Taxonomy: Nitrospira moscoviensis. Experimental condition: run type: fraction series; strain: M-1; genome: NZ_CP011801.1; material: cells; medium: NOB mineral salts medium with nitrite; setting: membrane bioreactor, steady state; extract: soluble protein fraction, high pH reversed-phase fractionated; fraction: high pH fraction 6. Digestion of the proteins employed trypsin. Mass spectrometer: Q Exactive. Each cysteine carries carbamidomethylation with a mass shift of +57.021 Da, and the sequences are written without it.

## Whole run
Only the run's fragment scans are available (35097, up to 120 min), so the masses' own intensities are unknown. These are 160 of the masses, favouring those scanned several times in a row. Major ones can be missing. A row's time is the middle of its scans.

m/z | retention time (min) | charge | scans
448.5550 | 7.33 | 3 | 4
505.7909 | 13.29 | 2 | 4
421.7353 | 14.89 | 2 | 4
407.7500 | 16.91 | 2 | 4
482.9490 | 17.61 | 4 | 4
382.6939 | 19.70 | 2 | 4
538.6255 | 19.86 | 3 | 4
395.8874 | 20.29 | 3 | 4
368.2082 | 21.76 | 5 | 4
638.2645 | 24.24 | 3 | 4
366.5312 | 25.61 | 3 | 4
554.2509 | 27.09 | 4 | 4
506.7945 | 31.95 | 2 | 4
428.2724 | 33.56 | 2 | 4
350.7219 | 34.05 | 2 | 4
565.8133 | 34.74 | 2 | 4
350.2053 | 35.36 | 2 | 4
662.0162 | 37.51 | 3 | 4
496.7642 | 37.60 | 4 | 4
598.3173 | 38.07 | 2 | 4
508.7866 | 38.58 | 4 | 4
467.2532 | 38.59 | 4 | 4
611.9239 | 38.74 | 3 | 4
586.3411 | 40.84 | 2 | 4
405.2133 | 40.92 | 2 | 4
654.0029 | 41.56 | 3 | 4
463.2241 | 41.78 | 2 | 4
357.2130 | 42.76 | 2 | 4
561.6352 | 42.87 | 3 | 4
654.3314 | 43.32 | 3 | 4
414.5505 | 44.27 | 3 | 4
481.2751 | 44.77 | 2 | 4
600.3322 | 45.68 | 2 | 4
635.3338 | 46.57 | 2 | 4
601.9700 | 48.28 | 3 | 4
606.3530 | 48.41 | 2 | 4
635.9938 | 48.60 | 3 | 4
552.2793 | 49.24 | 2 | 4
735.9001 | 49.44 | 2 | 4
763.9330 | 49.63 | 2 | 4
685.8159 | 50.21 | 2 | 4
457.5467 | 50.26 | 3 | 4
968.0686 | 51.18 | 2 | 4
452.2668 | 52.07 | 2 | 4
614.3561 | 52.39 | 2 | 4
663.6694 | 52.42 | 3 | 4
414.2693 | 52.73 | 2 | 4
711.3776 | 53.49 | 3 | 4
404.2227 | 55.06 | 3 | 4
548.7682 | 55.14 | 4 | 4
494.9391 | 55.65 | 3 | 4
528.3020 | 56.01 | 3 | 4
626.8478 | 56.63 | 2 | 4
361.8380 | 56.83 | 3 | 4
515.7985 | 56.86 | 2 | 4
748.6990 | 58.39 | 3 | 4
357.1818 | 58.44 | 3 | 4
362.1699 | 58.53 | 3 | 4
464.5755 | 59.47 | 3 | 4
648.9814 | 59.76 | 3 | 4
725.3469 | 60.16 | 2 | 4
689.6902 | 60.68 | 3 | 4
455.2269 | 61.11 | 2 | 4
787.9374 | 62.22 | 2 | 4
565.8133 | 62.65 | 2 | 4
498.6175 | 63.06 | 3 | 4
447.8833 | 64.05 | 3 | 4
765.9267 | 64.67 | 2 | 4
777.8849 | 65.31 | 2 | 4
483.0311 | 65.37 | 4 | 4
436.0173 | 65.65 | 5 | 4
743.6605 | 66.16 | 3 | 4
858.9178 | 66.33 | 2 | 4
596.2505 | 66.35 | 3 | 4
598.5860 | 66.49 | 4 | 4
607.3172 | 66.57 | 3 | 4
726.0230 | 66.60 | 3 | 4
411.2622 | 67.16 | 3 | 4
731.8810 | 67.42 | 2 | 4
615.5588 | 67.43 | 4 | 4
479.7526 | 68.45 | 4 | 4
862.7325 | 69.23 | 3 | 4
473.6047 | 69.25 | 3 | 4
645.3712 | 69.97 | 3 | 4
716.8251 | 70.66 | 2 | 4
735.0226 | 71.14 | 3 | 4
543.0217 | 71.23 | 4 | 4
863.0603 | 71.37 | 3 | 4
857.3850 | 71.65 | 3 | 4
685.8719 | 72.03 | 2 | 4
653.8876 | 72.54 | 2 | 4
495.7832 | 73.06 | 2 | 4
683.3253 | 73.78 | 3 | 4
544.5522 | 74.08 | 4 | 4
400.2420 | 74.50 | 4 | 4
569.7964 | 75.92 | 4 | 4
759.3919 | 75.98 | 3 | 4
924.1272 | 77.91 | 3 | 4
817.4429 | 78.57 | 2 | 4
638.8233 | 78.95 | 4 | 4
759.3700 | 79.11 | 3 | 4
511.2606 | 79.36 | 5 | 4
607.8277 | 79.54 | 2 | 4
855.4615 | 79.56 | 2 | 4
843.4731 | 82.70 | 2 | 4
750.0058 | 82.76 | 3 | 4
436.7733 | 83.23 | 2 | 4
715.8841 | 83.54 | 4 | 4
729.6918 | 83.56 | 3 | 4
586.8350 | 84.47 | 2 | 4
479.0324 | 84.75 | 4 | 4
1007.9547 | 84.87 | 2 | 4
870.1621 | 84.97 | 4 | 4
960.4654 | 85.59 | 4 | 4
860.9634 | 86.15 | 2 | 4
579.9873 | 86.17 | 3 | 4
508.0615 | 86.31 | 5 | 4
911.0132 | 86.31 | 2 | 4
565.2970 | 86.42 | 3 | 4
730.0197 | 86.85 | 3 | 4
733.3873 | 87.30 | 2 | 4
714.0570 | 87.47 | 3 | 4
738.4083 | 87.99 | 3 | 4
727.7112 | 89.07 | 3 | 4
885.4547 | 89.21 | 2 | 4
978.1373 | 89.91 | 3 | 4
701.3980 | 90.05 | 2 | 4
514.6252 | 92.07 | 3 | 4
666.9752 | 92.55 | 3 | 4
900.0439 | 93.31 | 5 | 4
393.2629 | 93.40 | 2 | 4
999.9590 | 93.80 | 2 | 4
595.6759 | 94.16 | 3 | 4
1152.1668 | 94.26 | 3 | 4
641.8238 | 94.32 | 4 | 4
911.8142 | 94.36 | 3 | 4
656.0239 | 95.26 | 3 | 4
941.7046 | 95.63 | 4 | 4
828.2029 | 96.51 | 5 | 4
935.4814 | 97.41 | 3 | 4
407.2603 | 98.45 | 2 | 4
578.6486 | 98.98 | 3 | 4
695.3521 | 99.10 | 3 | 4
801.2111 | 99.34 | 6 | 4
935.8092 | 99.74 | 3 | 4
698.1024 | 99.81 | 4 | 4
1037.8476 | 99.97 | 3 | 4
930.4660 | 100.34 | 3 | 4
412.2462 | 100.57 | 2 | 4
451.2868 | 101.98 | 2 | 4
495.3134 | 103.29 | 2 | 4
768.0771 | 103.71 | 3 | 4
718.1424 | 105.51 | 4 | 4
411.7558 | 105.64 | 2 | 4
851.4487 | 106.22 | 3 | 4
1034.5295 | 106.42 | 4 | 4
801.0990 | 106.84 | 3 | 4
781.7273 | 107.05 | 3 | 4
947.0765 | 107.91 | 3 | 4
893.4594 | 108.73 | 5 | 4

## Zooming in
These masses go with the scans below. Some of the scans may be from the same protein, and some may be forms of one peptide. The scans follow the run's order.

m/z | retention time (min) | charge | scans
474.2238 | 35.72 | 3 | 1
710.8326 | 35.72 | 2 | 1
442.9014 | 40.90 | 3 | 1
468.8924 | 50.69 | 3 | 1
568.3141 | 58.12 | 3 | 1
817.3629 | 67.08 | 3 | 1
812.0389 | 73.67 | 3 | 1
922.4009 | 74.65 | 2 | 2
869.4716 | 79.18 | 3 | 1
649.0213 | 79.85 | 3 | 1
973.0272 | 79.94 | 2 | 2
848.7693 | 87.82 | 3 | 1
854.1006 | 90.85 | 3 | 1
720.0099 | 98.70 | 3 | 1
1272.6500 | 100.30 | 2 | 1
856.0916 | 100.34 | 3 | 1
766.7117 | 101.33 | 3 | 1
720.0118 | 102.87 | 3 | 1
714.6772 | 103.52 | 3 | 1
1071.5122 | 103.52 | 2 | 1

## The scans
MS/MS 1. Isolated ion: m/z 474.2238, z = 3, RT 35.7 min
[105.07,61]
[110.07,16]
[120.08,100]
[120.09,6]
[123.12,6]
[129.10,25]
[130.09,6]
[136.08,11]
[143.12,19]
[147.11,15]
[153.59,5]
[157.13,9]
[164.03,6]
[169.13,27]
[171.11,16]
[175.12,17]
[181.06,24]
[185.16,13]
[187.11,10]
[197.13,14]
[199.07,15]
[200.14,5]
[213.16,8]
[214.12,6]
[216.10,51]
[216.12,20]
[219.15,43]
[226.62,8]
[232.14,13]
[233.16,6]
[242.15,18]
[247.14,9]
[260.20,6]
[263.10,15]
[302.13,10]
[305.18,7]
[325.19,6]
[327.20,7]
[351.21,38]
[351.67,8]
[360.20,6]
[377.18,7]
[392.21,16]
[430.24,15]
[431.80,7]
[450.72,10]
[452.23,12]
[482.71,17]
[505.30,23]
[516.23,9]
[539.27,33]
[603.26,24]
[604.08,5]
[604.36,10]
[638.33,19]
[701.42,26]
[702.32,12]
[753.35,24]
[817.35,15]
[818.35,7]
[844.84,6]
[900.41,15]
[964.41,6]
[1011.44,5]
Assigned peaks:
  110.07 imm H
  120.08 imm F
  175.12 y1
  199.07 b2-NH3
  216.10 b2
  232.14 y2
  242.15 internal AGL
  302.13 y5^2
  351.67 y6^2
  450.72 y8-CH4SO^2
  452.23 y4-CH4SO
  482.71 y8^2
  516.23 y4
  539.27 y9^2
  603.26 y5
  638.33 y6-CH4SO
  702.32 y6
  753.35 y7-CH4SO
  817.35 y7
  964.41 y8
Call: SQAGLFDVSHM[Oxidation]GR, 0.99
Probably mixed in: FVPVISGTK, charge 2, m/z 474.28; its peaks: y1 147.11, b2 247.14, y3 305.18, y4 392.21, y6 604.36, y7 701.42

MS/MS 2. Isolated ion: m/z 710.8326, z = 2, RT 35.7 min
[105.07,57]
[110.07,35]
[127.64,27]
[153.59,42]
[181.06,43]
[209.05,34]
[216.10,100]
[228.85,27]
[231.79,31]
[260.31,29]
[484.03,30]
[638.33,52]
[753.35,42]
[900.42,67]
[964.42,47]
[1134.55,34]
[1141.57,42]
Assigned peaks:
  110.07 imm H
  216.10 b2
  638.33 y6-CH4SO
  964.42 y8
  1134.55 y10
  1141.57 y11-CH4SO
Call: SQAGLFDVSHM[Oxidation]GR, 0.90

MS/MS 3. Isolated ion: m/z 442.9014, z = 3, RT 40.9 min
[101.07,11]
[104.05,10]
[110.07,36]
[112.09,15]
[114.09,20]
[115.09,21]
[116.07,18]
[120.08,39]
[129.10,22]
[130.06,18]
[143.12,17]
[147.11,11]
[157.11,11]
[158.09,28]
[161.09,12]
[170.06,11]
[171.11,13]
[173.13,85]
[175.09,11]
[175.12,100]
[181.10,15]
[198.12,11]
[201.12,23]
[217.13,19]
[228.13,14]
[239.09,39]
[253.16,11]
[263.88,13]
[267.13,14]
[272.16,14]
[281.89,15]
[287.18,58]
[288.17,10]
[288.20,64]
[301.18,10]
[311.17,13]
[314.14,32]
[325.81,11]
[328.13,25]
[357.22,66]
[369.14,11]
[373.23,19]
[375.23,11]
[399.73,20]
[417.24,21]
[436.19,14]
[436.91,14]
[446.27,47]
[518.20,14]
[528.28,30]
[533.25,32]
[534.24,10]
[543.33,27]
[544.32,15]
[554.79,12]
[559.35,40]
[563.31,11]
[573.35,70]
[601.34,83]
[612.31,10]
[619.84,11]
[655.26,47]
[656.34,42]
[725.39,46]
Assigned peaks:
  104.05 imm M
  110.07 imm H
  112.09 imm R-NH3
  157.11 y1-H2O
  158.09 y1-NH3
  175.12 y1
  272.16 internal LAS
  288.20 y2
  328.13 b5^2
  357.22 y3-H2O
  375.23 y3
  446.27 y4
  518.20 b4
  559.35 y5
  655.26 b5
Call: MDRDHILASLR, 0.99

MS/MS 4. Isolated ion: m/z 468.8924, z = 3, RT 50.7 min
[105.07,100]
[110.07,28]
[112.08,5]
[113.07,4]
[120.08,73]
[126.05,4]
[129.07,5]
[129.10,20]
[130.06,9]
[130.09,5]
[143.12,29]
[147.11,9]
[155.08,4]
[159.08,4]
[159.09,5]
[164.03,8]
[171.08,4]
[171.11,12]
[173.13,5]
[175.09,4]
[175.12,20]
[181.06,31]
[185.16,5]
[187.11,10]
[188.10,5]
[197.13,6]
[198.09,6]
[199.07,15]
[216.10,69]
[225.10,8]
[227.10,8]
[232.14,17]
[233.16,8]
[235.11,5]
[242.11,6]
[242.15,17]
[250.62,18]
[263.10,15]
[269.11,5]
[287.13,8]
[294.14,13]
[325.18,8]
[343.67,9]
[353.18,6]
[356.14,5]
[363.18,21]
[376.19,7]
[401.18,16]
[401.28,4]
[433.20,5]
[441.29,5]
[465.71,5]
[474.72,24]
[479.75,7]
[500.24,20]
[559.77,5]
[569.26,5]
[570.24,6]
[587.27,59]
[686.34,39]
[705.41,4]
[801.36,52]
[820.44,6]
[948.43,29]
Against scan 1, this peptide measures about 15.99 Da lighter. The peaks in common include that scan's b2, y1 and y2. Shifted by that mass, divided by the ion's charge: that scan's y4 to 500.24, y5 to 587.27, y5^2 to 294.14, y6 to 686.34, y6^2 to 343.67.
Assigned peaks:
  110.07 imm H
  120.08 imm F
  129.07 internal AG
  143.12 internal GL-CO
  171.11 internal GL
  175.12 y1
  187.11 internal VS
  188.10 a2
  198.09 b2-H2O
  199.07 b2-NH3
  216.10 b2
  225.10 internal SH
  232.14 y2
  235.11 internal FD-CO
  242.15 internal AGL
  250.62 y4^2
  263.10 internal FD
  269.11 internal HM
  287.13 b3
  294.14 y5^2
  343.67 y6^2
  356.14 internal SHM
  363.18 y3
  376.19 internal LFD
  401.18 y7^2
  433.20 internal GLFD
  465.71 y8-H2O^2
  474.72 y8^2
  500.24 y4
  559.77 y10^2
  569.26 y5-H2O
  570.24 y5-NH3
  587.27 y5
  686.34 y6
  801.36 y7
  948.43 y8
Call: SQAGLFDVSHMGR, 0.99

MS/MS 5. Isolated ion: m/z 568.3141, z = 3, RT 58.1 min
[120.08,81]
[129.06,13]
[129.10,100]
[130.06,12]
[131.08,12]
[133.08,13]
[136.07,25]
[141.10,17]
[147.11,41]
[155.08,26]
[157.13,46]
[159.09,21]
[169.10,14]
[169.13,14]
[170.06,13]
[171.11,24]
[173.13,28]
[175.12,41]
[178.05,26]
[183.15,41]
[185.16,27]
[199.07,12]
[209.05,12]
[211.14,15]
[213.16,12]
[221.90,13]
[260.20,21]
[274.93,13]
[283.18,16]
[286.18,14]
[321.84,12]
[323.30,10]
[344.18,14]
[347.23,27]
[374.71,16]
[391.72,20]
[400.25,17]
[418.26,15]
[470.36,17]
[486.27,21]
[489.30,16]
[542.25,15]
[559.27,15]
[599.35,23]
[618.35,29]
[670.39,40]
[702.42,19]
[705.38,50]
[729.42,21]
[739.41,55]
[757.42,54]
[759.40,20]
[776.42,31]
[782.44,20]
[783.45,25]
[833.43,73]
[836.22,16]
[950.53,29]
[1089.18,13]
Assigned peaks:
  129.10 y1-H2O
  147.11 y1
  260.20 y2
  344.18 y7-H2O^2
  347.23 y3
  400.25 y4-H2O
  418.26 y4
  486.27 b4
  489.30 y5
  599.35 b5
  618.35 y6
  670.39 b6
  705.38 y7
  729.42 a7
  739.41 b7-H2O
  757.42 b7
  759.40 y8-NH3
  776.42 y8
  833.43 y9
Call: SREILASLGASEAASLK, 0.99

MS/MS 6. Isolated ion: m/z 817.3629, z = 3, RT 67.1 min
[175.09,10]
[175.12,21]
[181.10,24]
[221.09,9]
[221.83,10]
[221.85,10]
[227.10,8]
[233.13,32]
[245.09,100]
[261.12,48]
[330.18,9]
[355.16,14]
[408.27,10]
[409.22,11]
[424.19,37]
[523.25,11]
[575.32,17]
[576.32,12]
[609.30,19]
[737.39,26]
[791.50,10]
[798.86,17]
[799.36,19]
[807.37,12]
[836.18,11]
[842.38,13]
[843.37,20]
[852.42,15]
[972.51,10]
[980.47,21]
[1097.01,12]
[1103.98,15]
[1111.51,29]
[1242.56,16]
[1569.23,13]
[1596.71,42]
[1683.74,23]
Assigned peaks:
  175.12 y1
  181.10 b2-CH4SO
  227.10 internal PE
  245.09 b2
  261.12 y4-NH3^2
  355.16 internal PEQ
  409.22 y3
  424.19 internal PYY
  523.25 internal PYYV
  609.30 y5
  737.39 y6
  798.86 y13^2
  799.36 y13^2 isotope
  842.38 y14^2
  852.42 y7
  980.47 y8
  1111.51 y9
  1242.56 y10
  1596.71 y13
  1683.74 y14
Call: PM[Oxidation]PYYVSPEQMMQDKAEYAR, 0.98

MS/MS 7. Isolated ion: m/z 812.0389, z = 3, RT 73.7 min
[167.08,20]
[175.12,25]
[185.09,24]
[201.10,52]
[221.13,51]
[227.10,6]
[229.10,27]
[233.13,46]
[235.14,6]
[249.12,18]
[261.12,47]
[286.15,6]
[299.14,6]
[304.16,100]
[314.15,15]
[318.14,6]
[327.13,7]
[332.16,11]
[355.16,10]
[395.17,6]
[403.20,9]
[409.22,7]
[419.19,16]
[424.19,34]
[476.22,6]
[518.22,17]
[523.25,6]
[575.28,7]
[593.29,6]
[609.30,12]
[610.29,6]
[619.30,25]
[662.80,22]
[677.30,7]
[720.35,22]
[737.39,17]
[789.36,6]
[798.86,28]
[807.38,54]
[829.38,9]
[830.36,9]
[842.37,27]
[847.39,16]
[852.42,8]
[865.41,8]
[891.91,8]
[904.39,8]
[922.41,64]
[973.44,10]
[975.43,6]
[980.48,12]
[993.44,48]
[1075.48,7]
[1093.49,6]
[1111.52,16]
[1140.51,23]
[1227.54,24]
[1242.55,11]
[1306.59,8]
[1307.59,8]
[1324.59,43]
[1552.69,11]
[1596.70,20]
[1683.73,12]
Against scan 6, the neutral mass is about 15.97 Da lighter. Shared peaks include that scan's y7, y8, y9, y10, y13, y13^2, y14 and y14^2.
Assigned peaks:
  175.12 y1
  201.10 a2
  229.10 b2
  261.12 y4-NH3^2
  355.16 internal PEQ
  409.22 y3
  424.19 internal PYY
  523.25 internal PYYV
  609.30 y5
  610.29 internal PYYVS
  677.30 y11-NH3^2
  737.39 y6
  798.86 y13^2
  842.37 y14^2
  852.42 y7
  891.91 y15^2
  904.39 b15-H2O^2
  973.44 y16^2
  980.48 y8
  1111.52 y9
  1242.55 y10
  1596.70 y13
  1683.73 y14
Call: PMPYYVSPEQMMQDKAEYAR, 0.90
Probably mixed in: TFSTGVNGTPM[Oxidation]PSFADSTTVDER, charge 3, m/z 811.70; its peaks: b2 249.12, y2 304.16, y3 419.19, b6 593.29, y5 619.30, y6 720.35, y7 807.38, b9 865.41, y8 922.41, y9 993.44, y10 1140.51, y11 1227.54, y12 1324.59

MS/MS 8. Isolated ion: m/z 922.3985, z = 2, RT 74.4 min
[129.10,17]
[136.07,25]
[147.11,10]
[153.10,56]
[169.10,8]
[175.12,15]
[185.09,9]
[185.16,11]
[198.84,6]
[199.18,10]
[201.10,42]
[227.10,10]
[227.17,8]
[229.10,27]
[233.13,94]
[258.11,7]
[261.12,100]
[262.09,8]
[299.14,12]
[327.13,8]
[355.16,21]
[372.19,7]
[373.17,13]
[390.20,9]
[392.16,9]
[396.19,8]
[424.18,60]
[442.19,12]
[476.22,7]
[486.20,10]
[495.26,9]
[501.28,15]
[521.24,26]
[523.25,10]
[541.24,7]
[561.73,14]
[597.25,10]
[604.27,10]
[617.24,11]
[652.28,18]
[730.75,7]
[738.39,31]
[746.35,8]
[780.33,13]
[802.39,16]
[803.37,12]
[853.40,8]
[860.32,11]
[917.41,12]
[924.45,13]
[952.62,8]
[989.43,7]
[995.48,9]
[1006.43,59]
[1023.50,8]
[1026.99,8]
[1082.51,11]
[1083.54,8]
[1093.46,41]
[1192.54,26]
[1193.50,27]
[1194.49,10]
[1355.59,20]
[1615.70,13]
Assigned peaks:
  129.10 y1-H2O
  136.07 imm Y
  147.11 y1
  201.10 a2
  229.10 b2
  355.16 internal PEQ
  372.19 y3-H2O
  373.17 y3-NH3
  390.20 y3
  392.16 internal MPY
  424.18 internal PYY
  442.19 internal SPEQ
  486.20 internal PEQM
  521.24 y4
  523.25 internal PYYV
  617.24 internal PEQMM
  652.28 b5
  780.33 y6
  917.41 b8-H2O
  1006.43 y8
  1093.46 y9
  1192.54 b10
  1355.59 y11
  1615.70 y13
Call: PMPYYVSPEQMMQDK, 0.98

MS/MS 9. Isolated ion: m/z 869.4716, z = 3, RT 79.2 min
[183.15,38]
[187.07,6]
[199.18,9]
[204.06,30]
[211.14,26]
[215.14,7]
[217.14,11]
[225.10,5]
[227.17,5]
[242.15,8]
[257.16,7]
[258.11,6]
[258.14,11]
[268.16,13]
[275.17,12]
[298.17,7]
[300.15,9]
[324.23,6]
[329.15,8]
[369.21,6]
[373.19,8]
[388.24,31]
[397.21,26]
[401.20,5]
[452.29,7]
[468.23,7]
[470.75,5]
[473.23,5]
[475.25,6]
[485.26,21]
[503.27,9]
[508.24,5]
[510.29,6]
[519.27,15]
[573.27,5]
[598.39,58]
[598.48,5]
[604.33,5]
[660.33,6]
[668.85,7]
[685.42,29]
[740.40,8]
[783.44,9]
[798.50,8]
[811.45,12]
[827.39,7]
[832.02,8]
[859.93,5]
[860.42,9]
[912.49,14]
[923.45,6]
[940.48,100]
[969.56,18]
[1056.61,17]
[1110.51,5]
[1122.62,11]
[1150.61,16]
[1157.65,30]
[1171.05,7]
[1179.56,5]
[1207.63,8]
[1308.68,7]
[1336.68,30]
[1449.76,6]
Assigned peaks:
  183.15 internal PI-CO
  187.07 internal GE
  199.18 a2
  211.14 internal PI
  215.14 internal IT
  227.17 b2
  242.15 internal LQ
  257.16 y2-H2O
  258.14 y2-NH3
  268.16 internal PIG
  275.17 y2
  298.17 internal LSP
  300.15 internal IGE
  324.23 internal PLL
  329.15 internal QAE
  397.21 internal EPIG
  401.20 internal GEIT
  452.29 internal PLLQ
  470.75 b8^2
  510.29 internal PIGEI
  519.27 b9^2
  598.39 y5
  604.33 b11^2
  660.33 b12-NH3^2
  668.85 b12^2
  685.42 y6
  740.40 b6
  798.50 y7
  811.45 b7
  912.49 a8
  923.45 b8-NH3
  940.48 b8
  969.56 y9
  1056.61 y10
  1122.62 a10
  1150.61 b10
  1157.65 y11
  1207.63 b11
  1308.68 a12
  1336.68 b12
  1449.76 b13
Call: ILDRNQAEPIGEITSGNLSPLLQK, 0.99

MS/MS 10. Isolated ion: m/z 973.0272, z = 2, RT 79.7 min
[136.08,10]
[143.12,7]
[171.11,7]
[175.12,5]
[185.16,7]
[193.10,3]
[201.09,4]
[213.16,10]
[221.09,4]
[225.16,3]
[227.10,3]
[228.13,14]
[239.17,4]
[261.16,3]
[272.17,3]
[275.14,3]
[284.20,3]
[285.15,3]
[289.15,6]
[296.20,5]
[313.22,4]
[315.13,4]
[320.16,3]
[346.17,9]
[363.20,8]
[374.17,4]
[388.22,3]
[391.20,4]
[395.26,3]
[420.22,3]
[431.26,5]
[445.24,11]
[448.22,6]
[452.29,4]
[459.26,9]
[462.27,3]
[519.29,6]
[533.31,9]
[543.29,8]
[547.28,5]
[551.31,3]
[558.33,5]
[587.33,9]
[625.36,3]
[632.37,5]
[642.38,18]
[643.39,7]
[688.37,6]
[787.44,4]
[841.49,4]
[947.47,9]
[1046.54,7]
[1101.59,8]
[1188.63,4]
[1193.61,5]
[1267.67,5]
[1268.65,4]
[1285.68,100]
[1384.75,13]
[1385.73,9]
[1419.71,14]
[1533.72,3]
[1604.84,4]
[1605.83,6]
Assigned peaks:
  136.08 imm Y
  143.12 a2
  171.11 b2
  175.12 y1
  193.10 internal GY-CO
  221.09 internal GY
  228.13 b3
  320.16 internal GYV
  391.20 internal GLGY
  543.29 b6-H2O
  625.36 y6-NH3
  841.49 y8
  1188.63 y11
  1267.67 y12-H2O
  1268.65 y12-NH3
  1285.68 y12
  1384.75 y13
  1604.84 y15
  1605.83 y15 isotope
Call: GIGLGYVPSPYAQPGTVLR, 0.99
Probably mixed in: IVAENPEFVCVTPFAPR, charge 2, m/z 973.49; its peaks: b2 213.16, y2 272.17, b3 284.20, y5 587.33, y6 688.37, y7 787.44, y8 947.47, y9 1046.54, y10 1193.61, y12 1419.71

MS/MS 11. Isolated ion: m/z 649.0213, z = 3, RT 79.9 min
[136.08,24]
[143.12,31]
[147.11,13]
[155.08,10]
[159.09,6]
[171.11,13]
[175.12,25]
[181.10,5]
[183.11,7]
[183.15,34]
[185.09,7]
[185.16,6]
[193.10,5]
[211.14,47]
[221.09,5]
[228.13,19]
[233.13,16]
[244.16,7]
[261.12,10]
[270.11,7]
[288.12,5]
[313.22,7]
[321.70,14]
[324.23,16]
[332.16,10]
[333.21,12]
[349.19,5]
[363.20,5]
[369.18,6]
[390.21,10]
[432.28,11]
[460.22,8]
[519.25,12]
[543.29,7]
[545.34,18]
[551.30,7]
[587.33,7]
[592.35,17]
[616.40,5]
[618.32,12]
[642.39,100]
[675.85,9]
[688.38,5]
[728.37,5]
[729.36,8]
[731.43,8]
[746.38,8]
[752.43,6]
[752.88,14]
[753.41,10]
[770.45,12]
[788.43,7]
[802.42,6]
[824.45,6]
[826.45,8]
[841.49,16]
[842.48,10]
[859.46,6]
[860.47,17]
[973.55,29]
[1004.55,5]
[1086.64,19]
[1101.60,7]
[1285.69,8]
The same neutral mass as scan 10, at another charge and at about the same time. Recurring here: that scan's b2, b3, y1, y8 and y12.
Assigned peaks:
  136.08 imm Y
  143.12 a2
  155.08 internal PG
  171.11 b2
  175.12 y1
  185.09 internal PS
  193.10 internal GY-CO
  221.09 internal GY
  228.13 b3
  233.13 internal PY-CO
  261.12 internal PY
  321.70 y6^2
  332.16 internal PYA
  460.22 internal PYAQ
  543.29 b6-H2O
  545.34 y5
  551.30 y10^2
  642.39 y6
  770.45 y7
  824.45 y8-NH3
  826.45 b9-H2O
  841.49 y8
  859.46 y16^2
  1004.55 y9
  1101.60 y10
  1285.69 y12
Call: GIGLGYVPSPYAQPGTVLR, 0.99
Probably mixed in: LPLLEDAIVSVK, charge 2, m/z 648.89; its peaks: y1 147.11, b2 211.14, b3 324.23, y3 333.21, y4 432.28, y6 616.40, y7 731.43, y8 860.47, y9 973.55, y10 1086.64

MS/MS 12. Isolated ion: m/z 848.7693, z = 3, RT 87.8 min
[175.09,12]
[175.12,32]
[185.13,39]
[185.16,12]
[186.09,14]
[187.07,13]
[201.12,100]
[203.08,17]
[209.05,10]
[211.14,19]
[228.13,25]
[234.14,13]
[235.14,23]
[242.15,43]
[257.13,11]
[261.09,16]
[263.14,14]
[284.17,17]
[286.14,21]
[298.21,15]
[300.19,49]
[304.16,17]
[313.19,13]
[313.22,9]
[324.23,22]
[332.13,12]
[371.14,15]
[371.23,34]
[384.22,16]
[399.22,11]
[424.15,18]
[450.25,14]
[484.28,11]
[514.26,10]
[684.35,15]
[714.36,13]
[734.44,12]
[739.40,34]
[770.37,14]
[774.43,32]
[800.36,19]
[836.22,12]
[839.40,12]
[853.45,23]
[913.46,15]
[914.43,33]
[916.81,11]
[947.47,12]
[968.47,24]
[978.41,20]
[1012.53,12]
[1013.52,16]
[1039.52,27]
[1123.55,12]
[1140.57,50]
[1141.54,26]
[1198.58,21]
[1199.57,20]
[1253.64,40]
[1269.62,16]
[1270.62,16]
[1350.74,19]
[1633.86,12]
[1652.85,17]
Assigned peaks:
  201.12 b2
  284.17 y2
  286.14 internal DGL
  300.19 b3
  332.13 internal AME
  371.23 b4
  399.22 internal DGLL
  424.15 internal MEY
  484.28 y4
  739.40 y7
  853.45 y8
  968.47 y9
  1013.52 y19-NH3^2
  1039.52 y10
  1123.55 y11-NH3
  1140.57 y11
  1253.64 y12
  1633.86 y16-H2O
Call: SIVAMEYVDGLLLTADNPSASLHK, 0.90

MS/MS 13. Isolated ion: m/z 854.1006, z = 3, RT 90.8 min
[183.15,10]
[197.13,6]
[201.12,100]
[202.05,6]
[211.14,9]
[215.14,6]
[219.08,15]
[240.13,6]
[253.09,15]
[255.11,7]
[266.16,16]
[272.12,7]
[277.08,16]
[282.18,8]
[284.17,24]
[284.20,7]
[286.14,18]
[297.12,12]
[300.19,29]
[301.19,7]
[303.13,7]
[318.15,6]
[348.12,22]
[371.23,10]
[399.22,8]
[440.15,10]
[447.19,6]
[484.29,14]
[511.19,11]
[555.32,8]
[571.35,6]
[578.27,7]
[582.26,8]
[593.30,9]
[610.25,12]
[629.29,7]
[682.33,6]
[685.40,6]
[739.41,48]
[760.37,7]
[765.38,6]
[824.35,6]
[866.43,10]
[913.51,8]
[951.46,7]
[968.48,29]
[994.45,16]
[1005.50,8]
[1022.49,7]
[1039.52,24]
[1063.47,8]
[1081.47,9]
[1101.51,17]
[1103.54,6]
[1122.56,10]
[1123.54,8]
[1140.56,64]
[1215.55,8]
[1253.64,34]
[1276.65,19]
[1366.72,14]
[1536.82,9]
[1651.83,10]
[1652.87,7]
Compared with scan 12, the neutral mass is about 15.99 Da heavier. The peaks in common include scan 12's b4, y2, y4, y7, y9, y10, y11 and y12.
Assigned peaks:
  197.13 internal LT-H2O
  201.12 b2
  215.14 internal LT
  219.08 internal AM[Oxidation]
  266.16 y2-H2O
  272.12 internal VDG
  277.08 internal M[Oxidation]E
  282.18 b3-H2O
  284.17 y2
  284.20 internal IVA
  286.14 internal DGL
  300.19 b3
  318.15 internal VAM[Oxidation]
  348.12 internal AM[Oxidation]E
  371.23 b4
  399.22 internal DGLL
  440.15 internal M[Oxidation]EY
  447.19 internal VAM[Oxidation]E
  484.29 y4
  511.19 internal AM[Oxidation]EY
  555.32 y5
  593.30 internal PSASLH
  629.29 b6-H2O
  739.41 y7
  951.46 y9-NH3
  968.48 y9
  1022.49 y10-NH3
  1039.52 y10
  1063.47 b10-H2O
  1081.47 b10
  1122.56 y11-H2O
  1123.54 y11-NH3
  1140.56 y11
  1253.64 y12
  1366.72 y13
  1536.82 y15
Call: SIVAM[Oxidation]EYVDGLLLTADNPSASLHK, 0.99

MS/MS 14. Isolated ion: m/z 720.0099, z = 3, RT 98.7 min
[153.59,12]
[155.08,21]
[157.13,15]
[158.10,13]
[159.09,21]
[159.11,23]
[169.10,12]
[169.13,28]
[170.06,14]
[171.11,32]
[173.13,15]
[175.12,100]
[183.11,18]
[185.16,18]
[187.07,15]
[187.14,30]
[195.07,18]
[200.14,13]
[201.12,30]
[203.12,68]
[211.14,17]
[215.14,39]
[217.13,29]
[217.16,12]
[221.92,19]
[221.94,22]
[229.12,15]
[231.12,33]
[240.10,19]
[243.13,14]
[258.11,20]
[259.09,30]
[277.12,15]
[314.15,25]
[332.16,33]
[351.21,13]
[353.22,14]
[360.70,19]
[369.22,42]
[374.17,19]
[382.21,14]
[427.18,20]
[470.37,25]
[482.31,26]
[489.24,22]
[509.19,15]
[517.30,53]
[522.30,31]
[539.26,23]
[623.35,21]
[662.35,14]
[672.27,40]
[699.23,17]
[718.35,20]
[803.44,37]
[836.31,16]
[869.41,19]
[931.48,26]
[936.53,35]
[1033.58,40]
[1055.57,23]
Assigned peaks:
  175.12 y1
  203.12 a2
  231.12 b2
  314.15 b3-H2O
  332.16 b3
  360.70 y6^2
  374.17 internal LME
  489.24 y8-H2O^2
  522.30 y4
  623.35 y5
  803.44 y7-CH4SO
Call: MVTLMESIEEQM[Oxidation]PTSLFR, 0.65 / MVTLM[Oxidation]ESIEEQMPTSLFR, 0.25

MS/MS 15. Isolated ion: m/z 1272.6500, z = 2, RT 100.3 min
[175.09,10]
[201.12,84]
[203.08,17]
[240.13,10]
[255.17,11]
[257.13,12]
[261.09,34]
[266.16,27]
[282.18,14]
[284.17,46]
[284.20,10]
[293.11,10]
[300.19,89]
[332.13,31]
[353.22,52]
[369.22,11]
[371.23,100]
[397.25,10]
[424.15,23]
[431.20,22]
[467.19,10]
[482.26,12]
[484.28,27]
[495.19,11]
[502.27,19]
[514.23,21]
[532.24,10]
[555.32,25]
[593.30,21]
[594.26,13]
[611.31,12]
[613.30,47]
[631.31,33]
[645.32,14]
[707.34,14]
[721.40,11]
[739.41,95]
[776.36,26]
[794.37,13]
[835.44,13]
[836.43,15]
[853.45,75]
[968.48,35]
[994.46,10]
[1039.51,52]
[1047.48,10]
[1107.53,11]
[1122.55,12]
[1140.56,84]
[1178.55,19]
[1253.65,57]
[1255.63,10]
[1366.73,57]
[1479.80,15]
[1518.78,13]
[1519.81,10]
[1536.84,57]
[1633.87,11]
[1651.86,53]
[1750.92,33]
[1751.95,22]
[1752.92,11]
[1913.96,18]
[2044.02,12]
Same neutral mass as scan 12, in a different charge state, but 12 min later. Recurring here: that scan's y2, y4, y7, y8, y9, y10, y11 and y12.
Assigned peaks:
  175.09 internal AM-CO
  201.12 b2
  203.08 internal AM
  261.09 internal ME
  266.16 y2-H2O
  282.18 b3-H2O
  284.17 y2
  284.20 internal IVA
  293.11 internal EY
  300.19 b3
  332.13 internal AME
  353.22 b4-H2O
  371.23 b4
  397.25 y3
  424.15 internal MEY
  431.20 internal VAME
  484.28 y4
  495.19 internal AMEY
  502.27 b5
  555.32 y5
  593.30 internal PSASLH
  613.30 b6-H2O
  631.31 b6
  721.40 y7-H2O
  739.41 y7
  776.36 b7-H2O
  794.37 b7
  835.44 y8-H2O
  836.43 y8-NH3
  853.45 y8
  968.48 y9
  1039.51 y10
  1047.48 b10-H2O
  1122.55 y11-H2O
  1140.56 y11
  1253.65 y12
  1366.73 y13
  1479.80 y14
  1519.81 y15-NH3
  1536.84 y15
  1651.86 y16
  1750.92 y17
Call: SIVAMEYVDGLLLTADNPSASLHK, 0.99

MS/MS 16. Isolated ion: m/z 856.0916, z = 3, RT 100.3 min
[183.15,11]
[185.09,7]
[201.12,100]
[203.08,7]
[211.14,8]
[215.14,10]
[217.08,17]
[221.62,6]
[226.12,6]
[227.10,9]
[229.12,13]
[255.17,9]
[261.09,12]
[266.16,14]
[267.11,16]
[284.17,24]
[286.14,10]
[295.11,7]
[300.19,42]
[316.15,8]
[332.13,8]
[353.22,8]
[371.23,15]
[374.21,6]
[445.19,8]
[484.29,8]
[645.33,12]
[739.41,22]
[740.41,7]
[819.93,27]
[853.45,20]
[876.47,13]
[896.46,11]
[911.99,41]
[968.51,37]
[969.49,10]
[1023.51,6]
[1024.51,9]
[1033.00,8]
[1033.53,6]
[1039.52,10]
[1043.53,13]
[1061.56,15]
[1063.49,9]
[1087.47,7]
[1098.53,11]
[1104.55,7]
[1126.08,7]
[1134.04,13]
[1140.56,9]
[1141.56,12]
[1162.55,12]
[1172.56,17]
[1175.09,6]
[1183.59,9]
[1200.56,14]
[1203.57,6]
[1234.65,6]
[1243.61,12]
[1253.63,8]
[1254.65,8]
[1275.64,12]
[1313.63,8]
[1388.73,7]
Compared with scan 12, the neutral mass is about 21.97 Da heavier. Shared peaks include that scan's b4, y2, y4, y7, y8, y10, y11 and y12.
Assigned peaks:
  185.09 internal PS
  201.12 b2
  203.08 internal AM
  215.14 internal LT
  261.09 internal ME
  266.16 y2-H2O
  284.17 y2
  300.19 b3
  332.13 internal AME
  353.22 b4-H2O
  371.23 b4
  484.29 y4
  739.41 y7
  740.41 y14^2
  853.45 y8
  968.51 y18^2
  1024.51 y19-NH3^2
  1033.00 y19^2
  1039.52 y10
  1087.47 b10
  1098.53 y20^2
  1134.04 y21^2
  1140.56 y11
  1141.56 y11 isotope
  1172.56 a11
  1175.09 y22-NH3^2
  1183.59 y22^2
  1200.56 b11
  1253.63 y12
  1254.65 y12 isotope
  1313.63 b12
Call: SIVAMEYVDGLLLTADNPSASLHK and a sodium ion in place of a proton (+21.982 Da), position not fixed by the fragments, 0.90

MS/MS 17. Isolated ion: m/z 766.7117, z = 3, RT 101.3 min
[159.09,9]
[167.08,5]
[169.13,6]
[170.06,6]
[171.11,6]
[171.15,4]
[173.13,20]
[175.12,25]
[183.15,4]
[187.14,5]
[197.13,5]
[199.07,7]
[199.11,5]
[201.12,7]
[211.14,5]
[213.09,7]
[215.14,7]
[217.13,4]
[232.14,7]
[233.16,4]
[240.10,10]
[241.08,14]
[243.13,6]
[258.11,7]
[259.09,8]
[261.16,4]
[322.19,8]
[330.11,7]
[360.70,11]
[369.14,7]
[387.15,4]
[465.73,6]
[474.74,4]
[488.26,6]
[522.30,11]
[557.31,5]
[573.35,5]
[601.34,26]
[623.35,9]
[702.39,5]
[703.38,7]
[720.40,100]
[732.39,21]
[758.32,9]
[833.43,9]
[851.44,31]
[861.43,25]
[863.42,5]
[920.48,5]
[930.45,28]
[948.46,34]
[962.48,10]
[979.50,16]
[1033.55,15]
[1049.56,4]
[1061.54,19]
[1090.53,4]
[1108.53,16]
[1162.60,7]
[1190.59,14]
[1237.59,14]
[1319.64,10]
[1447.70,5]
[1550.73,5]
Assigned peaks:
  171.11 internal PT-CO
  173.13 internal VT-CO
  175.12 y1
  187.14 internal TL-CO
  197.13 internal TL-H2O
  199.11 internal PT
  201.12 internal VT
  215.14 internal TL
  233.16 internal LF-CO
  240.10 internal EQ-H2O
  241.08 internal EE-H2O
  243.13 internal IE
  258.11 internal EQ
  259.09 internal EE
  261.16 internal LF
  322.19 y2
  360.70 y6^2
  369.14 internal EEQ-H2O
  387.15 internal EEQ
  465.73 b8-H2O^2
  474.74 b8^2
  488.26 b4
  522.30 y4
  573.35 a5
  601.34 b5
  623.35 y5
  702.39 y6-H2O
  703.38 y6-NH3
  720.40 y6
  732.39 b6
  833.43 y7-H2O
  851.44 y7
  861.43 b7
  930.45 b8-H2O
  948.46 b8
  962.48 y8-NH3
  979.50 y8
  1033.55 a9
  1061.54 b9
  1090.53 y9-H2O
  1108.53 y9
  1162.60 a10
  1190.59 b10
  1237.59 y10
  1319.64 b11
  1447.70 b12
Call: RMVTLMESIEEQMPTSLFR, 0.99

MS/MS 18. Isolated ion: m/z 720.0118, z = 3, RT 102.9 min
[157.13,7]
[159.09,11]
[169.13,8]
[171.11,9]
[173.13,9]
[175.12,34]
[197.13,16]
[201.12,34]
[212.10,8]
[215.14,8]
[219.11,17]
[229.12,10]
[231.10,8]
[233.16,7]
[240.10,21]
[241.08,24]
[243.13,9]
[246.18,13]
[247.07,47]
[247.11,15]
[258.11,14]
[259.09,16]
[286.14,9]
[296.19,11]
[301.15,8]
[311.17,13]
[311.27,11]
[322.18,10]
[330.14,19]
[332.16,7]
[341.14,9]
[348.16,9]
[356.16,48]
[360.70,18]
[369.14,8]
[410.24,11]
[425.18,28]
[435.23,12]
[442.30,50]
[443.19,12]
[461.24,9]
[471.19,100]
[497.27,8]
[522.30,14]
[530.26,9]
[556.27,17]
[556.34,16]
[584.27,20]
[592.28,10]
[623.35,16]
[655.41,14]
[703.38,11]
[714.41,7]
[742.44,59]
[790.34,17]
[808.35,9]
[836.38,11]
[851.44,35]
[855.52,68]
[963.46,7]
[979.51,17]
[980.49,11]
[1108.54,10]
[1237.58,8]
Against scan 17, this peptide measures about 140.10 Da lighter. The peaks in common include scan 17's y1, y2, y4, y5, y6^2, y7, y9 and y10. Shifted by that mass: that scan's b4 to 348.16 (b3 here), b5 to 461.24 (b4 here), b6 to 592.28 (b5 here), b8 to 808.35 (b7 here).
Assigned peaks:
  175.12 y1
  219.11 a2
  247.11 b2
  286.14 internal PTS
  322.18 y2
  330.14 b3-H2O
  348.16 b3
  360.70 y6^2
  461.24 b4
  522.30 y4
  592.28 b5
  623.35 y5
  703.38 y6-NH3
  790.34 b7-H2O
  808.35 b7
  851.44 y7
  1108.54 y9
  1237.58 y10
Call: M[Oxidation]VTLMESIEEQMPTSLFR, 0.99

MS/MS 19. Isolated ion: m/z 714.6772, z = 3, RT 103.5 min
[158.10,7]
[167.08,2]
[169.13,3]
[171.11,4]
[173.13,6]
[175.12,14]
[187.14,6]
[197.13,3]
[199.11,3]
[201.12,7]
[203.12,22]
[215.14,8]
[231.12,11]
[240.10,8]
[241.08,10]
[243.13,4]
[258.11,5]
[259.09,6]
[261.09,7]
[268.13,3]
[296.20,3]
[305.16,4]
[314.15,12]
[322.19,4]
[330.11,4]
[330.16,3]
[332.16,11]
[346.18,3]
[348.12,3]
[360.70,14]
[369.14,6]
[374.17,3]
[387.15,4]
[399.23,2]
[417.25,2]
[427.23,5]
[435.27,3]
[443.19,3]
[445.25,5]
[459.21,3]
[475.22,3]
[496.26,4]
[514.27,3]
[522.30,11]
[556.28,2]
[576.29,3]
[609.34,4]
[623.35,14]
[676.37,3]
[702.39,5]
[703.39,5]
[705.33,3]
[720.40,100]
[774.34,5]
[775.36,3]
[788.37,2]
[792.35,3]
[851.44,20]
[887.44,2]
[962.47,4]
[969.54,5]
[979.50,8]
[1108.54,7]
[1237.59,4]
Against scan 18, this peptide measures about 16.00 Da lighter. The peaks in common include scan 18's y1, y2, y4, y5, y6^2, y7, y9 and y10. Shifted by that mass: scan 18's b3 to 332.16, b4 to 445.25, b5 to 576.29, b7 to 792.35.
Assigned peaks:
  171.11 internal PT-CO
  173.13 internal VT-CO
  175.12 y1
  187.14 internal TL-CO
  197.13 internal TL-H2O
  199.11 internal PT
  201.12 internal VT
  203.12 a2
  215.14 internal TL
  231.12 b2
  240.10 internal EQ-H2O
  241.08 internal EE-H2O
  243.13 internal IE
  258.11 internal EQ
  259.09 internal EE
  261.09 internal ME
  305.16 y2-NH3
  314.15 b3-H2O
  322.19 y2
  330.11 internal MES-H2O
  330.16 internal ESI
  332.16 b3
  346.18 internal TLM
  348.12 internal MES
  360.70 y6^2
  369.14 internal EEQ-H2O
  374.17 internal LME
  387.15 internal EEQ
  417.25 a4
  427.23 b4-H2O
  435.27 y3
  445.25 b4
  459.21 internal ESIE
  475.22 internal TLME
  522.30 y4
  576.29 b5
  623.35 y5
  702.39 y6-H2O
  705.33 b6
  720.40 y6
  774.34 b7-H2O
  775.36 y13-NH3^2
  792.35 b7
  851.44 y7
  887.44 b8-H2O
  962.47 y8-NH3
  979.50 y8
  1108.54 y9
  1237.59 y10
Call: MVTLMESIEEQMPTSLFR, 0.99

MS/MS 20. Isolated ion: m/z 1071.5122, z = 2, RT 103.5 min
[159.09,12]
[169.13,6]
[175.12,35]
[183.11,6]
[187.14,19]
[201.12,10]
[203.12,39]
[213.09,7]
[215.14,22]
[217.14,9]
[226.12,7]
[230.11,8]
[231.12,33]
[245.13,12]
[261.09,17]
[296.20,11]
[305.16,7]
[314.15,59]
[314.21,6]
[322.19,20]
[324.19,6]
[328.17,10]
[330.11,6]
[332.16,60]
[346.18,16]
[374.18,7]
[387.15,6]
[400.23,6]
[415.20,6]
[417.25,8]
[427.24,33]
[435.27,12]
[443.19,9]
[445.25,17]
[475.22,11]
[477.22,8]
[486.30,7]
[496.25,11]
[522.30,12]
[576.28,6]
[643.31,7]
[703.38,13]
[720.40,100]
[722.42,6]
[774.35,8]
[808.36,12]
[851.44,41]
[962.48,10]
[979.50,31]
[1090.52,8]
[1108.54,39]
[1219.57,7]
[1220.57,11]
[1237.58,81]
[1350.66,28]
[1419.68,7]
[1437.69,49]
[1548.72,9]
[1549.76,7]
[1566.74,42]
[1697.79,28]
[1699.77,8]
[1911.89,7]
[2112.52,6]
Same neutral mass as scan 19, at another charge and at about the same time. The peaks in common include that scan's y2, y3, y4, y6, y7, y8, y9 and y10.
Assigned peaks:
  175.12 y1
  183.11 internal VT-H2O
  187.14 internal TL-CO
  201.12 internal VT
  203.12 a2
  215.14 internal TL
  217.14 internal LM-CO
  231.12 b2
  245.13 internal LM
  261.09 internal ME
  296.20 internal VTL-H2O
  305.16 y2-NH3
  314.15 b3-H2O
  314.21 internal VTL
  322.19 y2
  328.17 internal TLM-H2O
  332.16 b3
  346.18 internal TLM
  374.18 internal LME
  387.15 internal EEQ
  417.25 a4
  427.24 b4-H2O
  435.27 y3
  445.25 b4
  475.22 internal TLME
  522.30 y4
  576.28 b5
  703.38 y6-NH3
  720.40 y6
  774.35 b7-H2O
  851.44 y7
  962.48 y8-NH3
  979.50 y8
  1090.52 y9-H2O
  1108.54 y9
  1219.57 y10-H2O
  1220.57 y10-NH3
  1237.58 y10
  1350.66 y11
  1419.68 y12-H2O
  1437.69 y12
  1548.72 y13-H2O
  1566.74 y13
  1697.79 y14
  1911.89 y16
Call: MVTLMESIEEQMPTSLFR, 0.99

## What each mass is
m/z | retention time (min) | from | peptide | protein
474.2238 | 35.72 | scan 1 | SQAGLFDVSHM[Oxidation]GR | gcvT
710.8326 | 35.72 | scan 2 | SQAGLFDVSHM[Oxidation]GR | gcvT
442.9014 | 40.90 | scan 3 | MDRDHILASLR | Putative RNA polymerase sigma factor (A0A0K2G976)
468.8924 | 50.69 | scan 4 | SQAGLFDVSHMGR | gcvT
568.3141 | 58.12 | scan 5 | SREILASLGASEAASLK | gcvT
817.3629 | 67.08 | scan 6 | PM[Oxidation]PYYVSPEQMMQDKAEYAR | prcA
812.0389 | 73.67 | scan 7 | PMPYYVSPEQMMQDKAEYAR | prcA
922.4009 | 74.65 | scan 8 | PMPYYVSPEQMMQDK | prcA
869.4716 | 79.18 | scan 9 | ILDRNQAEPIGEITSGNLSPLLQK | gcvT
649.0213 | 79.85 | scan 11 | GIGLGYVPSPYAQPGTVLR | gcvT
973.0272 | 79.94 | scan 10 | GIGLGYVPSPYAQPGTVLR | gcvT
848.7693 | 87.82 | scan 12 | SIVAMEYVDGLLLTADNPSASLHK | prcA
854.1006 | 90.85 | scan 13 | SIVAM[Oxidation]EYVDGLLLTADNPSASLHK | prcA
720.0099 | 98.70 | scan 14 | MVTLMESIEEQM[Oxidation]PTSLFR (site uncertain) | Cell division protein ZapA (A0A0K2GIV8)
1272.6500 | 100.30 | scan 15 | SIVAMEYVDGLLLTADNPSASLHK | prcA
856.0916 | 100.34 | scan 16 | SIVAMEYVDGLLLTADNPSASLHK with a sodium ion in place of a proton (+21.982 Da) (unlocalised) | prcA
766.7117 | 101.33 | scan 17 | RMVTLMESIEEQMPTSLFR | Cell division protein ZapA (A0A0K2GIV8)
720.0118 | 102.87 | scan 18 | M[Oxidation]VTLMESIEEQMPTSLFR | Cell division protein ZapA (A0A0K2GIV8)
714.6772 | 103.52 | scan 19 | MVTLMESIEEQMPTSLFR | Cell division protein ZapA (A0A0K2GIV8)
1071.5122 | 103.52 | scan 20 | MVTLMESIEEQMPTSLFR | Cell division protein ZapA (A0A0K2GIV8)

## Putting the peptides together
- Scans 1, 2, 4, 5, 9, 10 and 11: 4 peptides of Aminomethyltransferase (gcvT, A0A0K2G6S5). These scans cover residues 41-53, 152-168 and 301-343 of its 367 residues.
- Scans 6, 7, 8, 12, 13, 15 and 16: 3 peptides of Proteasome subunit alpha (prcA, A0A0K2GH61). These scans cover residues 4-23 and 31-54 of its 231 residues.
- Scans 14, 17, 18, 19 and 20: 2 peptides of Cell division protein ZapA (NITMOv2_4172, A0A0K2GIV8). These scans cover residues 80-98 of its 98 residues.